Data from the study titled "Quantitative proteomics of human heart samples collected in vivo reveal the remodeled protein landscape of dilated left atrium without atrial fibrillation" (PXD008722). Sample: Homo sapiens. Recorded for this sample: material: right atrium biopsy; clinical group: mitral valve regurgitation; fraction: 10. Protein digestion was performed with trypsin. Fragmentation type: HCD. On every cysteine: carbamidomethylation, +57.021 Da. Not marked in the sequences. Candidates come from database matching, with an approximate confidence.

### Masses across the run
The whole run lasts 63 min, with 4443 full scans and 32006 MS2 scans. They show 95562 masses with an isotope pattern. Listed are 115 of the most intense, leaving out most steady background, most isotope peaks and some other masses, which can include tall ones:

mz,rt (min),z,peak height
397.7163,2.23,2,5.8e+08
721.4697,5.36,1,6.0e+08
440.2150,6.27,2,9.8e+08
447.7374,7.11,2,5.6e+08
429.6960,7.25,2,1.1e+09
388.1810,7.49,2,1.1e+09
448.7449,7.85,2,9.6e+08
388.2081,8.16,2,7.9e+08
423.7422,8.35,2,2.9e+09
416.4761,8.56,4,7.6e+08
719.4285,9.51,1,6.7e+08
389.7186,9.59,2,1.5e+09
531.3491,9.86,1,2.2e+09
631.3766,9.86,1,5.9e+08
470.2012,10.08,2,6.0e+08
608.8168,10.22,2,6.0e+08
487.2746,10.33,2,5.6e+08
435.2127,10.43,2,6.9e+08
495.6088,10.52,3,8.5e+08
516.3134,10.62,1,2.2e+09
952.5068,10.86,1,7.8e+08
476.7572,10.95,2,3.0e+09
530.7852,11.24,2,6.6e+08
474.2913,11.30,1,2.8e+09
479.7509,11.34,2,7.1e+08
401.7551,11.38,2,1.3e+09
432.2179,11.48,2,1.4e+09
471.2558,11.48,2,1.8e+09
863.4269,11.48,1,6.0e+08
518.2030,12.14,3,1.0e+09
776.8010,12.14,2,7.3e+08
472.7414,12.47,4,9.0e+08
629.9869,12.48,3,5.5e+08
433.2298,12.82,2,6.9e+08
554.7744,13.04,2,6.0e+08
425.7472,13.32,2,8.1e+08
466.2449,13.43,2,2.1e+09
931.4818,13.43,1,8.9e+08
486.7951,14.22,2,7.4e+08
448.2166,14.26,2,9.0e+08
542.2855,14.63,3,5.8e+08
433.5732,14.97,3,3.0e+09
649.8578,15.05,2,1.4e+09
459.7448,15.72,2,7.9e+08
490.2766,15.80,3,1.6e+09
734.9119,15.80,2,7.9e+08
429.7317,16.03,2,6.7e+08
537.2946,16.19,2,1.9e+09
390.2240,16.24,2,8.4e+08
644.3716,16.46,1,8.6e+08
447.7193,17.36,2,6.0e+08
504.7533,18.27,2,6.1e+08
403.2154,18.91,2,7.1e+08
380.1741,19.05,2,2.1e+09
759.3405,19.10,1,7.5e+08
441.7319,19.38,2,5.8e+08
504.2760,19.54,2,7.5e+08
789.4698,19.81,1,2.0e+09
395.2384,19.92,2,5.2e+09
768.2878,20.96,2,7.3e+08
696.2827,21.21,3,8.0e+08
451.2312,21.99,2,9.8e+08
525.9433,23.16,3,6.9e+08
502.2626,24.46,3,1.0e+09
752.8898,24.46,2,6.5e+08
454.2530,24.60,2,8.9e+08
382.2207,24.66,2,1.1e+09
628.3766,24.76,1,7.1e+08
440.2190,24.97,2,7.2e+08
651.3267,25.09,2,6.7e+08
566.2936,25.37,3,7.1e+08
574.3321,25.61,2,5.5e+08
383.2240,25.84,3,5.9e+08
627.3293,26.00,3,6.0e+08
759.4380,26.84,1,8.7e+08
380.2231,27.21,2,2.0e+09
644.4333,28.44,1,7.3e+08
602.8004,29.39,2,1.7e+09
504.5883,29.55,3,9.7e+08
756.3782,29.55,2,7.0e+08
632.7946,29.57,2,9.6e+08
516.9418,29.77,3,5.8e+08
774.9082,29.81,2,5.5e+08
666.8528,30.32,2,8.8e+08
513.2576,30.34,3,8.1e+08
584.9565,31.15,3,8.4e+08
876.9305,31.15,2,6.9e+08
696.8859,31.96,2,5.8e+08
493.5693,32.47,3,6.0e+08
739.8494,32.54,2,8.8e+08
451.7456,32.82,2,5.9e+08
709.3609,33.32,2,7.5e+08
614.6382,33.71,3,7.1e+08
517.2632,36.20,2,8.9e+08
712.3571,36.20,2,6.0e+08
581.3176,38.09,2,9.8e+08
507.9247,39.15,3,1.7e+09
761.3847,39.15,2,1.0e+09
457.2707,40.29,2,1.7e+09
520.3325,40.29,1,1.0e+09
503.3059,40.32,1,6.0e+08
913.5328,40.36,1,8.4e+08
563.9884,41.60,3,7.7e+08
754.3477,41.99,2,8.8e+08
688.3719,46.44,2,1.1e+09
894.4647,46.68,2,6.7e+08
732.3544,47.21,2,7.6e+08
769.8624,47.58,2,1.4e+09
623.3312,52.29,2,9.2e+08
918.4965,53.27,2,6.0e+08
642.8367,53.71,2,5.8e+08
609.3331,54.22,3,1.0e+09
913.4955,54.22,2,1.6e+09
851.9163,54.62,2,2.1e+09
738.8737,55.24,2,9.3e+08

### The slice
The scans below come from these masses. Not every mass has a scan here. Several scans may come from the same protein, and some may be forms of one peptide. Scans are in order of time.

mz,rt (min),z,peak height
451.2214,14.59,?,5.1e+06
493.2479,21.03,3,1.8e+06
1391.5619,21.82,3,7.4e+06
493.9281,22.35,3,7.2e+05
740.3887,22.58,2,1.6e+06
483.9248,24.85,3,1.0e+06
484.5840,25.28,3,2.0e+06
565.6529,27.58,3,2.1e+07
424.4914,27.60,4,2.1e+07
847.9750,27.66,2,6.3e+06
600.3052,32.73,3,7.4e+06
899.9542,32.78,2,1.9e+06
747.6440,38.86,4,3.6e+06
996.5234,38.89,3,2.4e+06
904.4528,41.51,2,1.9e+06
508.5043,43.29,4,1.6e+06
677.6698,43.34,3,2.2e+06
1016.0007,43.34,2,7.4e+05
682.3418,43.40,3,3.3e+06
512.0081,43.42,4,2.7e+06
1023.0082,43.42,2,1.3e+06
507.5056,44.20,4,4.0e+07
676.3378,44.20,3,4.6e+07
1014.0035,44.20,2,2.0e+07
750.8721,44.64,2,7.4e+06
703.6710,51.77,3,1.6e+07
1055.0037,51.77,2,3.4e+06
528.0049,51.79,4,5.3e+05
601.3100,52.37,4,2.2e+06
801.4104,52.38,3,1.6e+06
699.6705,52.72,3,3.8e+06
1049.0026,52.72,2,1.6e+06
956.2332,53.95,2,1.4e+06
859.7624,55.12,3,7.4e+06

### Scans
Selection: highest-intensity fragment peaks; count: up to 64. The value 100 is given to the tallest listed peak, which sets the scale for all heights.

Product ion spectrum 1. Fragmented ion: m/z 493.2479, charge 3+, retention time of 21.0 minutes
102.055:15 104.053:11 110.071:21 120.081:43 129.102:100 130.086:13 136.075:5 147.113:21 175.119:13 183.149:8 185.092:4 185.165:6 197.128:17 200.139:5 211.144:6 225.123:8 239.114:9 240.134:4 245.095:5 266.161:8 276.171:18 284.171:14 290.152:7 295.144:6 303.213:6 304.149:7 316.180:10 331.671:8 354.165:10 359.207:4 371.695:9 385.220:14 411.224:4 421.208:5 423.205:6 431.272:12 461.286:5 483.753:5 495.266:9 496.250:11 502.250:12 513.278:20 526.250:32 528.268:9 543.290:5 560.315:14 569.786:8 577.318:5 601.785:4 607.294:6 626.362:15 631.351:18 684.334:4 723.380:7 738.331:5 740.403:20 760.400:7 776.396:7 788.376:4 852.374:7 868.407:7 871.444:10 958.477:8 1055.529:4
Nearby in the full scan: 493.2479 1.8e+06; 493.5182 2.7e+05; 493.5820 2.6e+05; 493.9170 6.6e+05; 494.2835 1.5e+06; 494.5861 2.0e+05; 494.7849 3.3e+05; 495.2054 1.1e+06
Peptide call: FKM[Oxidation]PSMNIQTHK, 0.99
What each peak is: {"y1": 147.113, "y2": 284.171, "y3": 385.220, "y4": 513.278, "y5": 626.362, "y6": 740.403, "y7": 871.444, "y8": 958.477, "y9": 1055.529, "y9(2+)": 528.268, "y10(2+)": 601.785, "b2": 276.171, "b3": 423.205, "b5": 607.294, "b5(2+)": 304.149, "b6": 738.331, "b7": 852.374, "y1-18": 129.102, "y1-17": 130.086, "y2-18": 266.161, "y4-18": 495.266, "y4-17": 496.250, "y6-17": 723.380, "y10-64(2+)": 569.786, "b3-64": 359.207, "b4-18": 502.250, "b5-64": 543.290, "b5-18(2+)": 295.144, "b7-64": 788.376, "int PS": 185.092, "int TH": 239.114, "int M[Oxidation]P": 245.095, "imm M": 104.053, "imm H": 110.071, "imm F": 120.081}

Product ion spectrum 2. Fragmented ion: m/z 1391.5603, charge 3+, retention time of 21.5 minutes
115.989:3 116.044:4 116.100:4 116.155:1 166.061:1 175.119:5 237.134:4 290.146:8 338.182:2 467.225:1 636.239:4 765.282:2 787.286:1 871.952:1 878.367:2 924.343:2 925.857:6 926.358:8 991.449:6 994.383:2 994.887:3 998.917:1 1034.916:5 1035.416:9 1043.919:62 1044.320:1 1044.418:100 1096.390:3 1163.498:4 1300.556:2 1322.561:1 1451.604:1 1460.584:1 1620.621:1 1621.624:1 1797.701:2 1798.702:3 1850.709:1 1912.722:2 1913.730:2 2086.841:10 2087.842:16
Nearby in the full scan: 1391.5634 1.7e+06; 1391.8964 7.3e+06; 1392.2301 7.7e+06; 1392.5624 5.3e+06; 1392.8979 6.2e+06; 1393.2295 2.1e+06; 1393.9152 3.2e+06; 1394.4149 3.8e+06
Peptide call: unknown

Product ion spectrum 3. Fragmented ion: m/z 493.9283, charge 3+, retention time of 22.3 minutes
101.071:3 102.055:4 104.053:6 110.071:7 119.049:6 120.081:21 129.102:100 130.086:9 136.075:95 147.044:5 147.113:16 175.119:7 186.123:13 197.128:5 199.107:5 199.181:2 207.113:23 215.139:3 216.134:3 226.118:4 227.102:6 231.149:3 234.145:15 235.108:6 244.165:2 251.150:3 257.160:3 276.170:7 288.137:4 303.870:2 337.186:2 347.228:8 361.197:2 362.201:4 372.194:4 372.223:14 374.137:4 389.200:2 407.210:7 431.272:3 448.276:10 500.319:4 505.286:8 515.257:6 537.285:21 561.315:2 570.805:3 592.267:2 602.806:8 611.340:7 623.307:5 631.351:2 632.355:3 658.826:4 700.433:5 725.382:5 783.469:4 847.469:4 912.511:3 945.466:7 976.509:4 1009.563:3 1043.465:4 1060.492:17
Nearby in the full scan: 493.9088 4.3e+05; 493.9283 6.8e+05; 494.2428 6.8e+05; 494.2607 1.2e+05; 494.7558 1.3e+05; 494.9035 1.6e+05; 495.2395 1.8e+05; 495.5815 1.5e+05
Peptide call: FKMPEM[Oxidation]SIKPQK, 0.99
What each peak is: {"y1": 147.113, "y3": 372.223, "y4": 500.319, "y6": 700.433, "y7": 847.469, "y8": 976.509, "y9(2+)": 537.285, "y10(2+)": 602.806, "b2": 276.170, "b3": 407.210, "y1-18": 129.102, "y1-17": 130.086, "y2-18": 257.160, "y7-64": 783.469, "y8-64": 912.511, "y9-64": 1009.563, "y9-64(2+)": 505.286, "y10-64(2+)": 570.805, "b3-18": 389.200, "b11-17(2+)": 658.826, "int PEM[Oxidation]": 374.137, "imm Q": 101.071, "imm E": 102.055, "imm M": 104.053, "imm F": 120.081}
Probable co-eluting peptide: YAGKDGYNYTLSK, charge 3, m/z 493.91; its peaks: y2 234.145, b2 235.108, y3 347.228, y4 448.276, b6 592.267, y5 611.340, y6 725.382, y8 945.466, y9 1060.492

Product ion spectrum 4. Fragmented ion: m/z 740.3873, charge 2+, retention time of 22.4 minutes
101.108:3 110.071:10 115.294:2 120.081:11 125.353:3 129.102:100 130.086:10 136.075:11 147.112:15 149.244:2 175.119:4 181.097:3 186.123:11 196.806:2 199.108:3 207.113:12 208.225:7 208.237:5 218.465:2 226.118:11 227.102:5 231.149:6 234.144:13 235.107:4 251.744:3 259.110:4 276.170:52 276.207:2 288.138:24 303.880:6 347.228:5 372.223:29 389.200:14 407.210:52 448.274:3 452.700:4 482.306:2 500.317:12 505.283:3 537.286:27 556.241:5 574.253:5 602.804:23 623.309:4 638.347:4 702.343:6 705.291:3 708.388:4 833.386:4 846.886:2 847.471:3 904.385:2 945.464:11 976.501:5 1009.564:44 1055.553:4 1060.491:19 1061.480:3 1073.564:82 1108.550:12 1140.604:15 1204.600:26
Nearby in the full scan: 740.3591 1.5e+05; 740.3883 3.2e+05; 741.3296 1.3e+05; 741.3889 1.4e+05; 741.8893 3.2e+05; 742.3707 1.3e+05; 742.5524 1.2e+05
The same neutral mass as scan 3, in a different charge state and at about the same time. Recurring here: that scan's b2, b3, y1, y3, y4, y7, y9(2+) and y10(2+).
Peptide call: FKMPEM[Oxidation]SIKPQK, 0.99
What each peak is: {"y1": 147.112, "y3": 372.223, "y4": 500.317, "y7": 847.471, "y9": 1073.564, "y9(2+)": 537.286, "y10": 1204.600, "y10(2+)": 602.804, "b2": 276.170, "b3": 407.210, "b9": 1108.550, "y1-18": 129.102, "y1-17": 130.086, "y4-18": 482.306, "y9-64": 1009.564, "y9-18": 1055.553, "y9-64(2+)": 505.283, "y10-64": 1140.604, "b3-18": 389.200, "prec-64(2+)": 708.388, "int PE-28": 199.108, "int PQ": 226.118, "int PE": 227.102, "int PEM[Oxidation]SI": 574.253, "int PEM[Oxidation]SIK": 702.343, "imm K": 101.108, "imm F": 120.081}
Probable co-eluting peptide: YAGKDGYNYTLSK, charge 2, m/z 740.36; its peaks: y2 234.144, b2 235.107, y3 347.228, y4 448.274, y8 945.464, y9 1060.491

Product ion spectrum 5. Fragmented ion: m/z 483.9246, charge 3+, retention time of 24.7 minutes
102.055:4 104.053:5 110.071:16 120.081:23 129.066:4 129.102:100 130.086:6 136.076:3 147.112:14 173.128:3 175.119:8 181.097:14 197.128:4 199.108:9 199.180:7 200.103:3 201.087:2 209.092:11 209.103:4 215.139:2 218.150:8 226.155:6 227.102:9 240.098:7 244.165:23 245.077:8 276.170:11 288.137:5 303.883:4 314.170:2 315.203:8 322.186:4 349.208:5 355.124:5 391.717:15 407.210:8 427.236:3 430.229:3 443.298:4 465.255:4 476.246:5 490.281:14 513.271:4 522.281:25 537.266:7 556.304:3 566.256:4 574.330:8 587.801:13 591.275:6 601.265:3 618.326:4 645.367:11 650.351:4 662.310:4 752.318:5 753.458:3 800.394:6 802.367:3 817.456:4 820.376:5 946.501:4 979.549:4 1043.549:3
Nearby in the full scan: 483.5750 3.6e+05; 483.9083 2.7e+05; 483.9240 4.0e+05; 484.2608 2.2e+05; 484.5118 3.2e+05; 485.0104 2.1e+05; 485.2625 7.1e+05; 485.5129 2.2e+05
Peptide call: FKMPEM[Oxidation]NIKAPK, 0.99
What each peak is: {"y1": 147.112, "y2": 244.165, "y3": 315.203, "y4": 443.298, "y7": 817.456, "y8": 946.501, "y9": 1043.549, "y9(2+)": 522.281, "y10(2+)": 587.801, "b2": 276.170, "b3": 407.210, "y1-18": 129.102, "y1-17": 130.086, "y2-18": 226.155, "y7-64": 753.458, "y9-64": 979.549, "y9-64(2+)": 490.281, "y9-18(2+)": 513.271, "int PEM[Oxidation]NI": 601.265, "imm E": 102.055, "imm M": 104.053, "imm F": 120.081}

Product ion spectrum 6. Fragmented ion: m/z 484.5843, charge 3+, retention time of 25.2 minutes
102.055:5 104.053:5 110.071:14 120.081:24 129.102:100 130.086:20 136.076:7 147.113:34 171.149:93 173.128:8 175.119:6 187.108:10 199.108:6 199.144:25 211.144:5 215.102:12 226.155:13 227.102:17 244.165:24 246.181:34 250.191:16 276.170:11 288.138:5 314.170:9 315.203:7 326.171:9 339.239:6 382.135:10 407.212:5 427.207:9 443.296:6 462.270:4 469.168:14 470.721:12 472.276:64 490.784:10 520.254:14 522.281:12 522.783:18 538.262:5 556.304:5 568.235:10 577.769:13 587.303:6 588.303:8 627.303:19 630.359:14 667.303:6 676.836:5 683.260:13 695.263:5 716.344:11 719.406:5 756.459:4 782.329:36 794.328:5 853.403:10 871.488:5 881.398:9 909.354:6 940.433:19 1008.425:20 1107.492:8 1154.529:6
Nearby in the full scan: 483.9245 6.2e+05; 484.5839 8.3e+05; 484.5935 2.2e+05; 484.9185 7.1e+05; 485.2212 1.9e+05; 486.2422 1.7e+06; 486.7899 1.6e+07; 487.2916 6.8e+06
Peptide call: FKM[Oxidation]PDM[Oxidation]NIKAPK, 0.99
What each peak is: {"y1": 147.113, "y2": 244.165, "y3": 315.203, "y4": 443.296, "b2": 276.170, "b4": 520.254, "b6": 782.329, "y1-18": 129.102, "y1-17": 130.086, "y2-18": 226.155, "imm M": 104.053, "imm F": 120.081}

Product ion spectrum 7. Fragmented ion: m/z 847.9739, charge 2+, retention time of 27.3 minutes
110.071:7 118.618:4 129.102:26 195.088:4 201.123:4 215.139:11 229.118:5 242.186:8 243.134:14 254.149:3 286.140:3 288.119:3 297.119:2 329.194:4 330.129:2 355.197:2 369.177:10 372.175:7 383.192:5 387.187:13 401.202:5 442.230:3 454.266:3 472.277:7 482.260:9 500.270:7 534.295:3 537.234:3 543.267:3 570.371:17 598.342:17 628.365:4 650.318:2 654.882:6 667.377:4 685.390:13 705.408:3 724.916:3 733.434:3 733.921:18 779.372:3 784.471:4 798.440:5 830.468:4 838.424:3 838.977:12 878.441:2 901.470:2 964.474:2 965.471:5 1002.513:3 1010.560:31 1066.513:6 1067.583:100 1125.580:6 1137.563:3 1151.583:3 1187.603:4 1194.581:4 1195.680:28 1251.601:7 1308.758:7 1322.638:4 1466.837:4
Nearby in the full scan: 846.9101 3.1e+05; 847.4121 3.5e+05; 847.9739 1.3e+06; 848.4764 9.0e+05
Peptide call: VEGTLKGPEVDLKGPR, 0.99
What each peak is: {"y3": 329.194, "y5": 570.371, "y7": 784.471, "y10": 1067.583, "y10(2+)": 534.295, "y11": 1195.680, "y11(2+)": 598.342, "y12": 1308.758, "y12(2+)": 654.882, "y13(2+)": 705.408, "y14": 1466.837, "y14(2+)": 733.921, "y15(2+)": 798.440, "b2": 229.118, "b3": 286.140, "b4": 387.187, "b5": 500.270, "b6": 628.365, "b7": 685.390, "b10": 1010.560, "b11": 1125.580, "y14-18(2+)": 724.916, "b4-18": 369.177, "b5-18": 482.260, "b7-18": 667.377, "a2": 201.123, "a5": 472.277, "prec-18(2+)": 838.977, "int TL": 215.139, "int LK": 242.186, "int EGT": 288.119, "int GPEV": 383.192, "int EGTL": 401.202}

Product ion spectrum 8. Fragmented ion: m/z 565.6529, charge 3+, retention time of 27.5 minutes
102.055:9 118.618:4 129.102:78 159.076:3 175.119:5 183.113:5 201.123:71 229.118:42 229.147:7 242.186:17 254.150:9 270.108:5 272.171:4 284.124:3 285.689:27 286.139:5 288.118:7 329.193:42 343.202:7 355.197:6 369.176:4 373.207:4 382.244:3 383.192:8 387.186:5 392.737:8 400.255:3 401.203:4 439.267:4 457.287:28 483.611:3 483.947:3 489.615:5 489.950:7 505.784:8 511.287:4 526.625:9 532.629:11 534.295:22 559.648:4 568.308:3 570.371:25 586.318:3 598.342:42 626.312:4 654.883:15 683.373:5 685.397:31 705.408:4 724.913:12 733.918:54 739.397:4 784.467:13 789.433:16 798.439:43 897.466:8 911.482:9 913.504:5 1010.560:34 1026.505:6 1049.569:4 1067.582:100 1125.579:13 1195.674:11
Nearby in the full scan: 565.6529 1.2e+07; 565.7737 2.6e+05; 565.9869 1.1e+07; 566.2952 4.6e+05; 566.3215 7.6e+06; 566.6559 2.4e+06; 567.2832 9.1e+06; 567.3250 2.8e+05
Same neutral mass as scan 7, at another charge and at about the same time. Shared peaks include that scan's y10, y10(2+), y11, y11(2+), y12(2+), y13(2+), y14(2+) and y15(2+).
Peptide call: VEGTLKGPEVDLKGPR, 0.99
What each peak is: {"y1": 175.119, "y2": 272.171, "y3": 329.193, "y4": 457.287, "y4(2+)": 229.147, "y5": 570.371, "y5(2+)": 285.689, "y7": 784.467, "y7(2+)": 392.737, "y8": 913.504, "y10": 1067.582, "y10(2+)": 534.295, "y11": 1195.674, "y11(2+)": 598.342, "y12(2+)": 654.883, "y13(2+)": 705.408, "y14(2+)": 733.918, "y14(3+)": 489.615, "y15(2+)": 798.439, "y15(3+)": 532.629, "b2": 229.118, "b3": 286.139, "b4": 387.186, "b9": 911.482, "b10(2+)": 505.784, "b11": 1125.579, "y10-18": 1049.569, "y14-18(2+)": 724.913, "y15-18(2+)": 789.433, "b4-18": 369.176, "a2": 201.123, "prec-18(3+)": 559.648, "int GT": 159.076, "int LK": 242.186, "int EGT-18": 270.108, "int GPE": 284.124, "int EGT": 288.118, "int GPEV": 383.192, "int GTLK": 400.255, "int EGTL": 401.203, "imm E": 102.055, "y14(3+) iso1": 489.950}

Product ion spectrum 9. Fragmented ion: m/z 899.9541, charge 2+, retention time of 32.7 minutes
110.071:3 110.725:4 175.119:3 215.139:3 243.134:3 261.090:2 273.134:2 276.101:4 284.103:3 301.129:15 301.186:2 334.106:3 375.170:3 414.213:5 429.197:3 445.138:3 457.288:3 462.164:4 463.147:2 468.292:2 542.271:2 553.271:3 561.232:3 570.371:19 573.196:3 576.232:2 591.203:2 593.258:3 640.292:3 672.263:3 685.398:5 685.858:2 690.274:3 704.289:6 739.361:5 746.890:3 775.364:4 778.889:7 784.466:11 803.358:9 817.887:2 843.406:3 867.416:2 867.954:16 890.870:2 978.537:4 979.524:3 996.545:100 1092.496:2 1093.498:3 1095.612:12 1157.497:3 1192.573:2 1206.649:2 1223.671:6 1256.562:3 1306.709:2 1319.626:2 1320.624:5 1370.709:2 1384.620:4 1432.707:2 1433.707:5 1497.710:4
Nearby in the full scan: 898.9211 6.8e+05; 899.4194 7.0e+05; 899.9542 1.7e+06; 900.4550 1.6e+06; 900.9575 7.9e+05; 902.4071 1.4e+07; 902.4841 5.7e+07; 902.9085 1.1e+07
Peptide call: IEGEM[Oxidation]QVPDVDIRGPK, 0.99
What each peak is: {"y3": 301.186, "y4": 457.288, "y5": 570.371, "y6": 685.398, "y7": 784.466, "y9": 996.545, "y10": 1095.612, "y11": 1223.671, "y12": 1370.709, "y12(2+)": 685.858, "y14(2+)": 778.889, "y15(2+)": 843.406, "b2": 243.134, "b4": 429.197, "b5": 576.232, "b6": 704.289, "b7": 803.358, "y9-18": 978.537, "y9-17": 979.524, "y11-17": 1206.649, "y12-64": 1306.709, "y14-64(2+)": 746.890, "b6-64": 640.292, "b7-64": 739.361, "b15-18(2+)": 817.887, "a2": 215.139, "a7": 775.364, "prec-64(2+)": 867.954, "int M[Oxidation]Q": 276.101, "int GEM[Oxidation]": 334.106, "int M[Oxidation]QV": 375.170, "int GEM[Oxidation]Q": 462.164, "int EGEM[Oxidation]": 463.147}

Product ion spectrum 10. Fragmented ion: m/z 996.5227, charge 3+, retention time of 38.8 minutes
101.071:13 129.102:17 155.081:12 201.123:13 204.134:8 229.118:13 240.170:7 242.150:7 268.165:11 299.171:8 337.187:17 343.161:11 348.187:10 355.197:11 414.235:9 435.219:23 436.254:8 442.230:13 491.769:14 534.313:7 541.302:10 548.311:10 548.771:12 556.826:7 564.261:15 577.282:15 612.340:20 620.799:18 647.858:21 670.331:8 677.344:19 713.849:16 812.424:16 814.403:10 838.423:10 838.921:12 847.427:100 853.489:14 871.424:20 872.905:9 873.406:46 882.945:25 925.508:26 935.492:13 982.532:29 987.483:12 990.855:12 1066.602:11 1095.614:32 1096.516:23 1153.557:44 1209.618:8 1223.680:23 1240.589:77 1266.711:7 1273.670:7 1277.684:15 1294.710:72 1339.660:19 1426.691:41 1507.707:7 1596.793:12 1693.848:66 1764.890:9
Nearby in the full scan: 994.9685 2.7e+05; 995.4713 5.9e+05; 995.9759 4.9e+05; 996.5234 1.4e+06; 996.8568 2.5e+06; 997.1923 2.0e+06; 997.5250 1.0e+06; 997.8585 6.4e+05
Peptide call: VEGGVKGGQIGLQAPGLSVSGPQGHLESGSGK, 0.99
What each peak is: {"y2": 204.134, "y4": 348.187, "y5": 435.219, "y6": 564.261, "y7": 677.344, "y8": 814.403, "y9": 871.424, "y11(2+)": 548.771, "y12": 1153.557, "y12(2+)": 577.282, "y13": 1240.589, "y13(2+)": 620.799, "y14": 1339.660, "y14(2+)": 670.331, "y15": 1426.691, "y15(2+)": 713.849, "y17": 1596.793, "y18": 1693.848, "y18(2+)": 847.427, "y19": 1764.890, "y19(2+)": 882.945, "y26(2+)": 1209.618, "y27(2+)": 1273.670, "b2": 229.118, "b4": 343.161, "b5": 442.230, "b9": 812.424, "b10": 925.508, "b11": 982.532, "b11(2+)": 491.769, "b12": 1095.614, "b12(2+)": 548.311, "b13": 1223.680, "b13(2+)": 612.340, "b14": 1294.710, "b14(2+)": 647.858, "y1-18": 129.102, "y18-18(2+)": 838.423, "y18-17(2+)": 838.921, "b14-17": 1277.684, "a2": 201.123, "a5": 414.235, "a14": 1266.711, "int PG": 155.081, "int QI": 242.150, "int PGL": 268.165, "int GQI": 299.171, "int PGLS": 355.197, "imm Q": 101.071}

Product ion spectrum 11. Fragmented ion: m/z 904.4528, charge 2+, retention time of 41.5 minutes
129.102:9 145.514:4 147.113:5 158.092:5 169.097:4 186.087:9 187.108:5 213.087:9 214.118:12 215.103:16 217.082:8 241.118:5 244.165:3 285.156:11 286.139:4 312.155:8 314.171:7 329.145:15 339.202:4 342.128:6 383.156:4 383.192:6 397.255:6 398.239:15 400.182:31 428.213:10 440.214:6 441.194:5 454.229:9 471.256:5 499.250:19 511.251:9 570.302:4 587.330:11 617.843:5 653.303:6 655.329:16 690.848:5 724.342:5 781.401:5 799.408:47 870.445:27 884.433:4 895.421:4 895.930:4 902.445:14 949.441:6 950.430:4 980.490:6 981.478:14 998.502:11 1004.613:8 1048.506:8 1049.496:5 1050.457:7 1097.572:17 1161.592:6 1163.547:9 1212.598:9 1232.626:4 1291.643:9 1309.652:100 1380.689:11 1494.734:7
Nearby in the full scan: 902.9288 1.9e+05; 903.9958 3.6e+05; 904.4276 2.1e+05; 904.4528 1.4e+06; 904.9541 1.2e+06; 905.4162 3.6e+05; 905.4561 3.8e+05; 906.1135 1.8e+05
Peptide call: VDVNAPDVQAPDW[Trp->Kynurenin]HLK, 0.90
What each peak is: {"y1": 147.113, "y3": 397.255, "y4": 587.330, "y6": 799.408, "y7": 870.445, "y8": 998.502, "y9": 1097.572, "y10": 1212.598, "y11": 1309.652, "y11(2+)": 655.329, "y12": 1380.689, "y12(2+)": 690.848, "y13": 1494.734, "b2": 215.103, "b3": 314.171, "b4": 428.213, "b5": 499.250, "y1-18": 129.102, "y4-17": 570.302, "y6-18": 781.401, "y8-18": 980.490, "y8-17": 981.478, "y11-18": 1291.643, "a2": 187.108, "a5": 471.256, "prec-17(2+)": 895.930, "int NA-28": 158.092, "int AP": 169.097, "int NA": 186.087, "int PD": 213.087, "int VN": 214.118, "int VNA": 285.156, "int PDV": 312.155, "int DVN": 329.145, "int APDV": 383.192, "int DVNA": 400.182, "int PDVQ": 440.214, "int PDVQA": 511.251, "int PDW[Trp->Kynurenin]HL": 653.303}

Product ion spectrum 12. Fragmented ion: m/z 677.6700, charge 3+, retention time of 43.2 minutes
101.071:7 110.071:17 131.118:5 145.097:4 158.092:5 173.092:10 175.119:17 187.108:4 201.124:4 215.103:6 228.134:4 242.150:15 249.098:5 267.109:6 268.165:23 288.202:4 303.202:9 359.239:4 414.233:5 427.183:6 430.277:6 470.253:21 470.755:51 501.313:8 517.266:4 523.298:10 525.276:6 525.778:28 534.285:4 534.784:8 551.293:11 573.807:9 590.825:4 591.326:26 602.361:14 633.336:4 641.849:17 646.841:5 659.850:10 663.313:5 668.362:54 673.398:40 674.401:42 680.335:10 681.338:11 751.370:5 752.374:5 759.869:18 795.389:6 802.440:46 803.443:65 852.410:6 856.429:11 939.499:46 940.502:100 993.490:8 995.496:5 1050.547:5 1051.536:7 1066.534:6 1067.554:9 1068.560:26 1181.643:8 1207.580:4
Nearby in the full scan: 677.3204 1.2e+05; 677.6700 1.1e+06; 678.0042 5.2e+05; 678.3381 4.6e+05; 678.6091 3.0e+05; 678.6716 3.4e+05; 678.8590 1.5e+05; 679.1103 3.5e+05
Peptide call: unassigned

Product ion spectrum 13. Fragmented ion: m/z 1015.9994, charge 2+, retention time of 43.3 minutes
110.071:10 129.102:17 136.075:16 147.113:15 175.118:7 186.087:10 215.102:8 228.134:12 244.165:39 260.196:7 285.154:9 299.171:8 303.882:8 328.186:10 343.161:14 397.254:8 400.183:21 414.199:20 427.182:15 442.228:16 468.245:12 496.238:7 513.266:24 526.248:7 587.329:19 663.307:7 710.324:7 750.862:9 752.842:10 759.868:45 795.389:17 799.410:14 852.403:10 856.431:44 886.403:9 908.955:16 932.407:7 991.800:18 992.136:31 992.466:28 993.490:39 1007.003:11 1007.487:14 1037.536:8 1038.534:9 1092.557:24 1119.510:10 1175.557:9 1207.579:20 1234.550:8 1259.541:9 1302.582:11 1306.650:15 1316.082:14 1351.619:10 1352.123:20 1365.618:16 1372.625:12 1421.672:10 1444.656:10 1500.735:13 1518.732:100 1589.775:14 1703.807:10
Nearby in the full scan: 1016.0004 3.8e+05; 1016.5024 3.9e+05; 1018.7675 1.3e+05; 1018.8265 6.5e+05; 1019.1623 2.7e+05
Peptide call: VDINAPDVDVHGPDW[Trp->Kynurenin]HLK, 0.90
What each peak is: {"y1": 147.113, "y2": 260.196, "y3": 397.254, "y4": 587.329, "y6": 799.410, "y7": 856.431, "y8": 993.490, "y9": 1092.557, "y10": 1207.579, "y11": 1306.650, "y12": 1421.672, "y13": 1518.732, "y13(2+)": 759.868, "y14": 1589.775, "y14(2+)": 795.389, "y15": 1703.807, "y15(2+)": 852.403, "y16(2+)": 908.955, "b2": 215.102, "b3": 328.186, "b4": 442.228, "b5": 513.266, "b11": 1175.557, "b14": 1444.656, "b16(2+)": 886.403, "y1-18": 129.102, "y13-18": 1500.735, "y13-18(2+)": 750.862, "b5-17": 496.238, "prec-18(2+)": 1007.003, "prec-17(2+)": 1007.487, "int NA": 186.087, "int IN": 228.134, "int INA": 299.171, "int DIN": 343.161, "int DINA": 414.199, "int PDVD": 427.182, "int PDVDV": 526.248, "int PDVDVH": 663.307, "imm H": 110.071}

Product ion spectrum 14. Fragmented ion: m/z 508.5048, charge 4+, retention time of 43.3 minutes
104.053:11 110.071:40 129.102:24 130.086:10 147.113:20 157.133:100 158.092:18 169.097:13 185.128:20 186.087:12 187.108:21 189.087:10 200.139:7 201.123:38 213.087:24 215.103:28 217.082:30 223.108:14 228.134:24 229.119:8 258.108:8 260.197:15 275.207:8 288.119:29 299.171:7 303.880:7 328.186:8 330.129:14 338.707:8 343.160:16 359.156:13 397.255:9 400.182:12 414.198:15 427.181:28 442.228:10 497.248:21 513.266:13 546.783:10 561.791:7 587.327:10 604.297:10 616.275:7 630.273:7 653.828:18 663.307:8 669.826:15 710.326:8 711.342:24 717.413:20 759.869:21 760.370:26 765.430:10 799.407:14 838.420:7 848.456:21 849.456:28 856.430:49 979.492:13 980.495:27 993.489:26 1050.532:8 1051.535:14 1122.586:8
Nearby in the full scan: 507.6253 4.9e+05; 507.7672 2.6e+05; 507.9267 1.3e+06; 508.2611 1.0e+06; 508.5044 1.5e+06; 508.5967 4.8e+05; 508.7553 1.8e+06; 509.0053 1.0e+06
Same neutral mass as scan 13, at another charge and at about the same time. The peaks in common include scan 13's y1, y2, y3, y4, y6, y7, y8 and y13(2+).
Peptide call: VDINAPDVDVHGPDW[Trp->Kynurenin]HLK, 0.90
What each peak is: {"y1": 147.113, "y2": 260.197, "y3": 397.255, "y4": 587.327, "y6": 799.407, "y7": 856.430, "y8": 993.489, "y8(2+)": 497.248, "y9(2+)": 546.783, "y10(2+)": 604.297, "y11(2+)": 653.828, "y12(2+)": 711.342, "y13(2+)": 759.869, "b2": 215.103, "b3": 328.186, "b4": 442.228, "b5": 513.266, "y1-18": 129.102, "y1-17": 130.086, "y7-18": 838.420, "a2": 187.108, "int INA": 299.171, "int DVD": 330.129, "int DIN": 343.160, "int DINA": 414.198, "int PDVD": 427.181, "int PDVDVH": 663.307, "imm H": 110.071, "y13(2+) iso1": 760.370}

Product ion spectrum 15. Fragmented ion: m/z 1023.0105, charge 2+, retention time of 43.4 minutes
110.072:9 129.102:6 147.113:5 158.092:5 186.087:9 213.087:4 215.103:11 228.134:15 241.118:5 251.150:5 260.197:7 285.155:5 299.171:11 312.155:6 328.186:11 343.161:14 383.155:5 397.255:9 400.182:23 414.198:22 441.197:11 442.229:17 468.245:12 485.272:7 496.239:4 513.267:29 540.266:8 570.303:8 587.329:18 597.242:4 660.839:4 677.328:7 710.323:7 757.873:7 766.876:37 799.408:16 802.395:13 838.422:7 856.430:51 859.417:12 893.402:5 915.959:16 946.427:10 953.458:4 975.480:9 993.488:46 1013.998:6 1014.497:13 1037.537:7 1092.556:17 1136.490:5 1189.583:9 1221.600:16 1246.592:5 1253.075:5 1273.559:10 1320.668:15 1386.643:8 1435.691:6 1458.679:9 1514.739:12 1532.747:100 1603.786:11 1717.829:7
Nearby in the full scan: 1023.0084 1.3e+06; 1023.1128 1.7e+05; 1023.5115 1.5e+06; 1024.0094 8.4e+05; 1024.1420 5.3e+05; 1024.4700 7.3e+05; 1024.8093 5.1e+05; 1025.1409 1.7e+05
Peptide call: VDINAPDVEVHGPDW[Trp->Kynurenin]HLK, 0.90
What each peak is: {"y1": 147.113, "y2": 260.197, "y3": 397.255, "y4": 587.329, "y6": 799.408, "y7": 856.430, "y8": 993.488, "y9": 1092.556, "y10": 1221.600, "y11": 1320.668, "y11(2+)": 660.839, "y12": 1435.691, "y13": 1532.747, "y13(2+)": 766.876, "y14": 1603.786, "y14(2+)": 802.395, "y15": 1717.829, "y15(2+)": 859.417, "y16(2+)": 915.959, "b2": 215.103, "b3": 328.186, "b4": 442.229, "b5": 513.267, "b9": 953.458, "b11": 1189.583, "b14": 1458.679, "y1-18": 129.102, "y4-17": 570.303, "y7-18": 838.422, "y8-18": 975.480, "y13-18": 1514.739, "y13-18(2+)": 757.873, "b5-17": 496.239, "a5": 485.272, "prec-18(2+)": 1013.998, "prec-17(2+)": 1014.497, "int NA-28": 158.092, "int NA": 186.087, "int PD": 213.087, "int IN": 228.134, "int HL": 251.150, "int INA": 299.171, "int PDV": 312.155, "int DIN": 343.161, "int DINA": 414.198, "int PDVE": 441.197, "int PDVEV": 540.266, "int PDVEVH": 677.328, "imm H": 110.072}

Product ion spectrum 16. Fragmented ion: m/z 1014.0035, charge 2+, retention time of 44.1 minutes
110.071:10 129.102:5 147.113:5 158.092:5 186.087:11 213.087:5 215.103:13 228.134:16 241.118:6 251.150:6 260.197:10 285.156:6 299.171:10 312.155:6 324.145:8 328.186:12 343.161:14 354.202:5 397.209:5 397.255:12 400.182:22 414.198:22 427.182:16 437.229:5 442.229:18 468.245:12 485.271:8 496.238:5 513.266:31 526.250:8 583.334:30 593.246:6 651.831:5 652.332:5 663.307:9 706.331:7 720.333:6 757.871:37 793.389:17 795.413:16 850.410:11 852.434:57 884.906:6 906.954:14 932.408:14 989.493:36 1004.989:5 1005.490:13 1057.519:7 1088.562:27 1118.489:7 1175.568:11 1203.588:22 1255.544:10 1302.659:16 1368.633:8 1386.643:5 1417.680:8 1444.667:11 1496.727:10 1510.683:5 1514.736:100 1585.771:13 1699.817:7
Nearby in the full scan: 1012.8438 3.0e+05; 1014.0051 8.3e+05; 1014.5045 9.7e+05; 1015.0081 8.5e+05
Against scan 13, this peptide measures about 3.99 Da lighter. Shared peaks include that scan's b3, b4, b5, b11, b14, y1, y2 and y3. Shifted by that mass: scan 13's y4 to 583.334, y6 to 795.413, y7 to 852.434, y8 to 989.493, y9 to 1088.562.
Peptide call: VDINAPDVDVHGPDWHLK, 0.99
What each peak is: {"y1": 147.113, "y2": 260.197, "y3": 397.255, "y4": 583.334, "y6": 795.413, "y7": 852.434, "y8": 989.493, "y9": 1088.562, "y10": 1203.588, "y11": 1302.659, "y11(2+)": 651.831, "y12": 1417.680, "y13": 1514.736, "y13(2+)": 757.871, "y14": 1585.771, "y14(2+)": 793.389, "y15": 1699.817, "y15(2+)": 850.410, "y16(2+)": 906.954, "b2": 215.103, "b3": 328.186, "b4": 442.229, "b5": 513.266, "b11": 1175.568, "b14": 1444.667, "y1-18": 129.102, "y13-18": 1496.727, "b5-17": 496.238, "a5": 485.271, "prec-18(2+)": 1004.989, "prec-17(2+)": 1005.490, "int NA-28": 158.092, "int NA": 186.087, "int PD": 213.087, "int IN": 228.134, "int HL": 251.150, "int INA": 299.171, "int PDV": 312.155, "int WH": 324.145, "int DIN": 343.161, "int DINA": 414.198, "int PDVD": 427.182, "int WHL": 437.229, "int PDVDV": 526.250, "int PDVDVH": 663.307, "imm H": 110.071, "y11(2+) iso1": 652.332}

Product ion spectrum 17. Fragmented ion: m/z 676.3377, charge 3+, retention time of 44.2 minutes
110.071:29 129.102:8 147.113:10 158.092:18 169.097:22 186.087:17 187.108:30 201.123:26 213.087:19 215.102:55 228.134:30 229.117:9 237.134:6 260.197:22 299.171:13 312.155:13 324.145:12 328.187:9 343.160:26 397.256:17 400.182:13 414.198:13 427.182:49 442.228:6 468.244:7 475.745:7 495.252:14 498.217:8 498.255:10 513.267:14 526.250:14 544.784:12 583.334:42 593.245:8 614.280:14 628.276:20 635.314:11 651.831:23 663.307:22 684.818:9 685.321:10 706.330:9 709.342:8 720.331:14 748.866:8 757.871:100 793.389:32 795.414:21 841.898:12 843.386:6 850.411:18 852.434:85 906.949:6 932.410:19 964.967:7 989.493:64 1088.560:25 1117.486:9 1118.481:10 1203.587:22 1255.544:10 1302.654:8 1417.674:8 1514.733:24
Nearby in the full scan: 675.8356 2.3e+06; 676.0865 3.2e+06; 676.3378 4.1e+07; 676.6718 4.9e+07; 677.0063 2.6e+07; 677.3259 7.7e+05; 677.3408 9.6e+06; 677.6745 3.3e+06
The same neutral mass as scan 16, in a different charge state and at about the same time. The peaks in common include scan 16's y11, y11(2+), y12, y13, y13(2+), y14(2+), y15(2+) and y16(2+).
Peptide call: VDINAPDVDVHGPDWHLK, 0.99
What each peak is: {"y1": 147.113, "y2": 260.197, "y3": 397.256, "y4": 583.334, "y6": 795.414, "y7": 852.434, "y8": 989.493, "y8(2+)": 495.252, "y9": 1088.560, "y9(2+)": 544.784, "y10": 1203.587, "y11": 1302.654, "y11(2+)": 651.831, "y12": 1417.674, "y12(2+)": 709.342, "y13": 1514.733, "y13(2+)": 757.871, "y14(2+)": 793.389, "y15(2+)": 850.411, "y16(2+)": 906.949, "b2": 215.102, "b3": 328.187, "b4": 442.228, "b5": 513.267, "y1-18": 129.102, "y13-18(2+)": 748.866, "y15-17(2+)": 841.898, "a2": 187.108, "int NA-28": 158.092, "int AP": 169.097, "int NA": 186.087, "int DI-28": 201.123, "int PD": 213.087, "int IN": 228.134, "int DI": 229.117, "int VH": 237.134, "int INA": 299.171, "int PDV": 312.155, "int WH": 324.145, "int DIN": 343.160, "int DINA": 414.198, "int PDVD": 427.182, "int PDVDV": 526.250, "int PDVDVH": 663.307, "imm H": 110.071}

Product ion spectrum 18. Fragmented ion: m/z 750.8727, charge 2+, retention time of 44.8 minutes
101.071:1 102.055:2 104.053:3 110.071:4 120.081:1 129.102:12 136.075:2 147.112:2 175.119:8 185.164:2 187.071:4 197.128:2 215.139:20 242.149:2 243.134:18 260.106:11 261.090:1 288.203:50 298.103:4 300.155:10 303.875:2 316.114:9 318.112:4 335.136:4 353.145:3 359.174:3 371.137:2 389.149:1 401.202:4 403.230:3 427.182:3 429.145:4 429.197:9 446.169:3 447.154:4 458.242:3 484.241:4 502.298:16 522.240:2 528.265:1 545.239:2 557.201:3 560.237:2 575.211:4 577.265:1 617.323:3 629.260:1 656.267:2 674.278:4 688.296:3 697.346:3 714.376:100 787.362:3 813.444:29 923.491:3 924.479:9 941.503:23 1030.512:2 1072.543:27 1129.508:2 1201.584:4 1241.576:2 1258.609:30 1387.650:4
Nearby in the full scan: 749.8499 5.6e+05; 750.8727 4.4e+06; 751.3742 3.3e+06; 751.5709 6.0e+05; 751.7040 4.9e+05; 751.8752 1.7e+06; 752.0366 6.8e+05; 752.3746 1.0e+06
Against scan 9, this peptide measures about 298.16 Da lighter. Shared peaks include scan 9's b2 and b4. Moved by the same mass: scan 9's y12 to 1072.543 (y9 here).
Peptide call: IEGEMQVPDVDIR, 0.99
What each peak is: {"y1": 175.119, "y2": 288.203, "y3": 403.230, "y4": 502.298, "y5": 617.323, "y6": 714.376, "y7": 813.444, "y8": 941.503, "y9": 1072.543, "y10": 1201.584, "y11": 1258.609, "y12": 1387.650, "b2": 243.134, "b3": 300.155, "b4": 429.197, "b5": 560.237, "b6": 688.296, "b7": 787.362, "y6-17": 697.346, "y8-18": 923.491, "y8-17": 924.479, "y9-17(2+)": 528.265, "y11-17": 1241.576, "a2": 215.139, "a4": 401.202, "int EG": 187.071, "int VP": 197.128, "int MQ": 260.106, "int EM": 261.090, "int EGE-18": 298.103, "int EGE": 316.114, "int GEM": 318.112, "int MQV": 359.174, "int EMQ-18": 371.137, "int EMQ": 389.149, "int PDVD": 427.182, "int GEMQ": 446.169, "int EGEM": 447.154, "imm Q": 101.071, "imm E": 102.055, "imm M": 104.053}

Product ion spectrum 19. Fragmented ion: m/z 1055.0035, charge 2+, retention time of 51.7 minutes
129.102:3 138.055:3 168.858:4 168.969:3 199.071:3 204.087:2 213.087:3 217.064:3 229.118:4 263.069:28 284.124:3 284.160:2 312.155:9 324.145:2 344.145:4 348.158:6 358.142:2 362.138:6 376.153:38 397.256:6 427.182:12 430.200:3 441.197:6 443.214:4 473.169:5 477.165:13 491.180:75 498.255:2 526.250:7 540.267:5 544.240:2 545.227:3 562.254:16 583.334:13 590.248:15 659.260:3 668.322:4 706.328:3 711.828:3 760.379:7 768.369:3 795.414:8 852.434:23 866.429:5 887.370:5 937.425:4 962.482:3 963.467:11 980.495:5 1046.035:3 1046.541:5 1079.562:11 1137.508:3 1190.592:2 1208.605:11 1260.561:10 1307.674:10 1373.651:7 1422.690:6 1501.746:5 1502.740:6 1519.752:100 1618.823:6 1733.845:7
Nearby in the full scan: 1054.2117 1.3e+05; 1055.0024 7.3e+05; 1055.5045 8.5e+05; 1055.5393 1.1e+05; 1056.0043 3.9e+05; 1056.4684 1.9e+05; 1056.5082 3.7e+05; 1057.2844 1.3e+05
Peptide call: M[Oxidation]DIDVPDVEVQGPDWHLK, 0.99
What each peak is: {"y3": 397.256, "y4": 583.334, "y6": 795.414, "y7": 852.434, "y8": 980.495, "y9": 1079.562, "y10": 1208.605, "y11": 1307.674, "y12": 1422.690, "y13": 1519.752, "y13(2+)": 760.379, "y14": 1618.823, "y15": 1733.845, "b2": 263.069, "b3": 376.153, "b4": 491.180, "b5": 590.248, "y1-18": 129.102, "y8-18": 962.482, "y8-17": 963.467, "y10-18": 1190.592, "y13-18": 1501.746, "b2-64": 199.071, "b3-64": 312.155, "b3-18": 358.142, "b4-64": 427.182, "b4-18": 473.169, "b5-64": 526.250, "a3": 348.158, "a5": 562.254, "int PD": 213.087, "int DI": 229.118, "int WH": 324.145, "int DID": 344.145, "int PDVE": 441.197, "int DIDV": 443.214, "int PDVEV": 540.267, "int PDVEVQ": 668.322, "y13-18 iso1": 1502.740}

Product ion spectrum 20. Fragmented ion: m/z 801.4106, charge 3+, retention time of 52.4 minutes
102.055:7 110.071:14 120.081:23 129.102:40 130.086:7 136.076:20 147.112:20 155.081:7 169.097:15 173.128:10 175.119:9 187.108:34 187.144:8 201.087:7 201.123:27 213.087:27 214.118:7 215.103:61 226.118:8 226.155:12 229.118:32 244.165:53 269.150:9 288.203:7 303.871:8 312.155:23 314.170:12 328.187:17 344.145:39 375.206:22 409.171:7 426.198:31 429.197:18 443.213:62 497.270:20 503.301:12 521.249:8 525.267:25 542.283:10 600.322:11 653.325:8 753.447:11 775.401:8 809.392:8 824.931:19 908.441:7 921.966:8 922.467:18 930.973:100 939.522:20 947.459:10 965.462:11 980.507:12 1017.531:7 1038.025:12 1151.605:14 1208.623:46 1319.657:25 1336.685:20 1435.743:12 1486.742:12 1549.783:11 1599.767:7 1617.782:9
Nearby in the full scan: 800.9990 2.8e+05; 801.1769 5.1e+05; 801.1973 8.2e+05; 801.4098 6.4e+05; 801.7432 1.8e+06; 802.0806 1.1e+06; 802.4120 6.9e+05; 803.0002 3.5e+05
Peptide call: VDIDVPDVNVQGPDWHLKMPK, 0.99
What each peak is: {"y1": 147.112, "y2": 244.165, "y3": 375.206, "y4": 503.301, "y6": 753.447, "y7": 939.522, "y9": 1151.605, "y10": 1208.623, "y11": 1336.685, "y12": 1435.743, "y13": 1549.783, "y13(2+)": 775.401, "y14(2+)": 824.931, "y16(2+)": 930.973, "y17(2+)": 980.507, "y18(2+)": 1038.025, "b2": 215.103, "b3": 328.187, "b4": 443.213, "b5": 542.283, "y1-18": 129.102, "y1-17": 130.086, "y2-18": 226.155, "y11-17": 1319.657, "y16-18(2+)": 921.966, "y16-17(2+)": 922.467, "a2": 187.108, "int GP": 155.081, "int DI-28": 201.123, "int PD": 213.087, "int VN": 214.118, "int DI": 229.118, "int DVP": 312.155, "int DID": 344.145, "int PDVN": 426.198, "int PDVNV": 525.267, "int PDVNVQ": 653.325, "imm H": 110.071}

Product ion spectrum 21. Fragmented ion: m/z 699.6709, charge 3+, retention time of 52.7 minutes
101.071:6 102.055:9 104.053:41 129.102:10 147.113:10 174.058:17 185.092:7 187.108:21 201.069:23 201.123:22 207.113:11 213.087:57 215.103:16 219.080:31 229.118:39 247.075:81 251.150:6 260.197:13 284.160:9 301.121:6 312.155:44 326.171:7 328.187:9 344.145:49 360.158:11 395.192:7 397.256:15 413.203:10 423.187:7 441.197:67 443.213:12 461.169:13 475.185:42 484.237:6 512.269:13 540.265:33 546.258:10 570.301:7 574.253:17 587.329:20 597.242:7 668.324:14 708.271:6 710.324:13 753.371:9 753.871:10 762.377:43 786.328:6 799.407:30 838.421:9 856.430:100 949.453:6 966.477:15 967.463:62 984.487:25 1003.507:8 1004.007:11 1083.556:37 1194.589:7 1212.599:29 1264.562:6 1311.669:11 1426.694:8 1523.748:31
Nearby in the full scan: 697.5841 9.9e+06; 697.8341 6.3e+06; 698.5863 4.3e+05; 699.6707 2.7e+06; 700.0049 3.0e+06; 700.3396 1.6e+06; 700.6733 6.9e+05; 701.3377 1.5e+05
Peptide call: MDIDVPDVEVQGPDW[Trp->Kynurenin]HLK, 0.90
What each peak is: {"y1": 147.113, "y2": 260.197, "y3": 397.256, "y4": 587.329, "y6": 799.407, "y7": 856.430, "y8": 984.487, "y9": 1083.556, "y10": 1212.599, "y11": 1311.669, "y12": 1426.694, "y13": 1523.748, "y13(2+)": 762.377, "b2": 247.075, "b3": 360.158, "b4": 475.185, "b5": 574.253, "b7": 786.328, "y1-18": 129.102, "y4-17": 570.301, "y7-18": 838.421, "y8-18": 966.477, "y8-17": 967.463, "y8-17(2+)": 484.237, "y10-18": 1194.589, "y13-18(2+)": 753.371, "a2": 219.080, "a5": 546.258, "int PD-28": 185.092, "int DV-28": 187.108, "int DI-28": 201.123, "int PD": 213.087, "int DV": 215.103, "int DI": 229.118, "int HL": 251.150, "int DVP": 312.155, "int IDV": 328.187, "int DID": 344.145, "int PDVE": 441.197, "int DIDV": 443.213, "int PDVEV": 540.265, "int PDVEVQ": 668.324, "imm Q": 101.071, "imm E": 102.055, "imm M": 104.053, "y13-18(2+) iso1": 753.871}

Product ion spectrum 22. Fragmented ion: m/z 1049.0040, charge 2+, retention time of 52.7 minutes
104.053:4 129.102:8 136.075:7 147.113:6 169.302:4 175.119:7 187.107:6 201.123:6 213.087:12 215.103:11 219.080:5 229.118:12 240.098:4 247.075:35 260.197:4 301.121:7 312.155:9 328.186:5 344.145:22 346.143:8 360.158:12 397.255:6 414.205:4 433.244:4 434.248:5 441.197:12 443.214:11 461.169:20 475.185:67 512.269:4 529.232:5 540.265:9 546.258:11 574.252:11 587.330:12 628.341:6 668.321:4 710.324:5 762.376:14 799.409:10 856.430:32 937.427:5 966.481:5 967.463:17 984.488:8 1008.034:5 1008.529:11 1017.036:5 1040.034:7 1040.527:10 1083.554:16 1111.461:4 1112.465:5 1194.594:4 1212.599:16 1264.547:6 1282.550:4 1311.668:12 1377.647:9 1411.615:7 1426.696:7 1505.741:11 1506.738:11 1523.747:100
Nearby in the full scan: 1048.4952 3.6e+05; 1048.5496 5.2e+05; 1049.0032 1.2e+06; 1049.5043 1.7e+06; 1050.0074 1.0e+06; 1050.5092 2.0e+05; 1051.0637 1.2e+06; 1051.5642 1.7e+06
Same neutral mass as scan 21, at another charge and at about the same time. Recurring here: scan 21's y7, y8, y9, y10, y11, y12, y13 and y13(2+).
Peptide call: MDIDVPDVEVQGPDW[Trp->Kynurenin]HLK, 0.90
What each peak is: {"y1": 147.113, "y2": 260.197, "y3": 397.255, "y4": 587.330, "y6": 799.409, "y7": 856.430, "y8": 984.488, "y9": 1083.554, "y10": 1212.599, "y11": 1311.668, "y12": 1426.696, "y13": 1523.747, "y13(2+)": 762.376, "b2": 247.075, "b3": 360.158, "b4": 475.185, "b5": 574.252, "y1-18": 129.102, "y8-18": 966.481, "y8-17": 967.463, "y10-18": 1194.594, "y13-18": 1505.741, "a2": 219.080, "a5": 546.258, "int DV-28": 187.107, "int DI-28": 201.123, "int PD": 213.087, "int DV": 215.103, "int DI": 229.118, "int DVP": 312.155, "int IDV": 328.186, "int DID": 344.145, "int PDVE": 441.197, "int DIDV": 443.214, "int PDVEV": 540.265, "int PDVEVQ": 668.321, "imm M": 104.053, "y13-18 iso1": 1506.738}

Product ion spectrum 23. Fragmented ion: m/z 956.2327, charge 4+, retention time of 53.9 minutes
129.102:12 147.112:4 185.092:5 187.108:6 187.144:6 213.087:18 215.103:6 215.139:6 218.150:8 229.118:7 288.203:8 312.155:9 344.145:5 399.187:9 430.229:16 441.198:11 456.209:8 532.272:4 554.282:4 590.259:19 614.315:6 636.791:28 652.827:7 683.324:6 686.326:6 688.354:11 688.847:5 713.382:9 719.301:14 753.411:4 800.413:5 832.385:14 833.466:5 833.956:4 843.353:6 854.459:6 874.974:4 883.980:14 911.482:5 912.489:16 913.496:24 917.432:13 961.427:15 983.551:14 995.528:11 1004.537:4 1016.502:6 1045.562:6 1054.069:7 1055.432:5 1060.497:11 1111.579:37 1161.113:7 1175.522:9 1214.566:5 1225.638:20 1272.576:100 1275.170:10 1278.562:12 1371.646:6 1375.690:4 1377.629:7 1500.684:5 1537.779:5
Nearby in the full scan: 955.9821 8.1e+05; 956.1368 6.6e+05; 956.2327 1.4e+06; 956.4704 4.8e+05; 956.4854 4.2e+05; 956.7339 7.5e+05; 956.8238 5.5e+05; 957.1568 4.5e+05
Peptide call: VKGDVDVSLPKLEGDLTGPSVDVEVPDVELECPDAK as its M+1 isotope, 0.99
What each peak is: {"y1": 147.112, "y2": 218.150, "y4": 430.229, "y5": 590.259, "y6": 719.301, "y7": 832.385, "y8": 961.427, "y9": 1060.497, "y10": 1175.522, "y11": 1272.576, "y11(2+)": 636.791, "y12": 1371.646, "y12(2+)": 686.326, "y13": 1500.684, "b6": 614.315, "b7": 713.382, "b8": 800.413, "b9": 913.496, "b17(2+)": 883.980, "b18(2+)": 912.489, "b20(2+)": 1004.537, "b21(2+)": 1054.069, "b22(2+)": 1111.579, "b23(2+)": 1161.113, "b24(2+)": 1225.638, "b25(2+)": 1275.170, "y1-18": 129.102, "b17-18(2+)": 874.974, "b20-18(2+)": 995.528, "b21-17(2+)": 1045.562, "int PS": 185.092, "int VS": 187.108, "int LT-28": 187.144, "int PD": 213.087, "int DV": 215.103, "int LT": 215.139, "int DL": 229.118, "int VPD": 312.155, "int DVE": 344.145, "int PSVD": 399.187, "int EVPD": 441.198, "int PDVEL": 554.282, "int PDVELE": 683.324}

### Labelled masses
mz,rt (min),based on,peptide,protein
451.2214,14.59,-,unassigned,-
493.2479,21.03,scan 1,FKM[Oxidation]PSMNIQTHK,AHNAK
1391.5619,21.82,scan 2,unassigned,-
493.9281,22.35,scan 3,FKMPEM[Oxidation]SIKPQK,AHNAK
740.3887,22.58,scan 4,FKMPEM[Oxidation]SIKPQK,AHNAK
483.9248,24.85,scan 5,FKMPEM[Oxidation]NIKAPK,AHNAK
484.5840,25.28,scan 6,FKM[Oxidation]PDM[Oxidation]NIKAPK,AHNAK
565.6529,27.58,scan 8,VEGTLKGPEVDLKGPR,AHNAK
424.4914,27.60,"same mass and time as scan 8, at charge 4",VEGTLKGPEVDLKGPR,AHNAK
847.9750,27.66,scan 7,VEGTLKGPEVDLKGPR,AHNAK
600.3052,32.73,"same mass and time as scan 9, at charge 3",IEGEM[Oxidation]QVPDVDIRGPK,AHNAK
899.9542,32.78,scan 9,IEGEM[Oxidation]QVPDVDIRGPK,AHNAK
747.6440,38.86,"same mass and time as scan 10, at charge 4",VEGGVKGGQIGLQAPGLSVSGPQGHLESGSGK,AHNAK
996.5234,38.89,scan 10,VEGGVKGGQIGLQAPGLSVSGPQGHLESGSGK,AHNAK
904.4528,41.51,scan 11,VDVNAPDVQAPDW[Trp->Kynurenin]HLK,AHNAK
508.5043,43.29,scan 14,VDINAPDVDVHGPDW[Trp->Kynurenin]HLK,AHNAK
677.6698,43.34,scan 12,unassigned,-
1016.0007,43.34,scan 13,VDINAPDVDVHGPDW[Trp->Kynurenin]HLK,AHNAK
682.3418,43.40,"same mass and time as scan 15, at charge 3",VDINAPDVEVHGPDW[Trp->Kynurenin]HLK,AHNAK
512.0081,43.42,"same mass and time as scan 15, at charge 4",VDINAPDVEVHGPDW[Trp->Kynurenin]HLK,AHNAK
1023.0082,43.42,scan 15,VDINAPDVEVHGPDW[Trp->Kynurenin]HLK,AHNAK
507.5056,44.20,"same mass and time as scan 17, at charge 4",VDINAPDVDVHGPDWHLK,AHNAK
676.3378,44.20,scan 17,VDINAPDVDVHGPDWHLK,AHNAK
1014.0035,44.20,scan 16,VDINAPDVDVHGPDWHLK,AHNAK
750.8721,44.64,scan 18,IEGEMQVPDVDIR,AHNAK
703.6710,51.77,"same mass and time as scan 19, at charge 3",M[Oxidation]DIDVPDVEVQGPDWHLK,AHNAK
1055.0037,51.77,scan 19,M[Oxidation]DIDVPDVEVQGPDWHLK,AHNAK
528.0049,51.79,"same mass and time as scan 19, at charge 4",M[Oxidation]DIDVPDVEVQGPDWHLK,AHNAK
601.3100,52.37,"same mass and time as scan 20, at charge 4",VDIDVPDVNVQGPDWHLKMPK,AHNAK
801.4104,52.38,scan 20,VDIDVPDVNVQGPDWHLKMPK,AHNAK
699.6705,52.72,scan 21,MDIDVPDVEVQGPDW[Trp->Kynurenin]HLK,AHNAK
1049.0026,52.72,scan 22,MDIDVPDVEVQGPDW[Trp->Kynurenin]HLK,AHNAK
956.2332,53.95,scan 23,VKGDVDVSLPKLEGDLTGPSVDVEVPDVELECPDAK as its M+1 isotope,AHNAK
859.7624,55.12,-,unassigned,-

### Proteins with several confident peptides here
- Scans 1, 3, 4, 5, 6, 7, 8, 9, 10, 11, 13, 14, 15, 16, 17, 18, 19, 20, 21, 22 and 23: 14 peptides of Neuroblast differentiation-associated protein AHNAK (AHNAK, Q09666). These scans cover residues 859-876, 934-945, 1092-1107, 1439-1450, 1492-1509, 1567-1578, 2131-2166, 2494-2509, 2876-2896, 3531-3542, 3584-3601, 4874-4889 and 5624-5655 of its 5890 residues.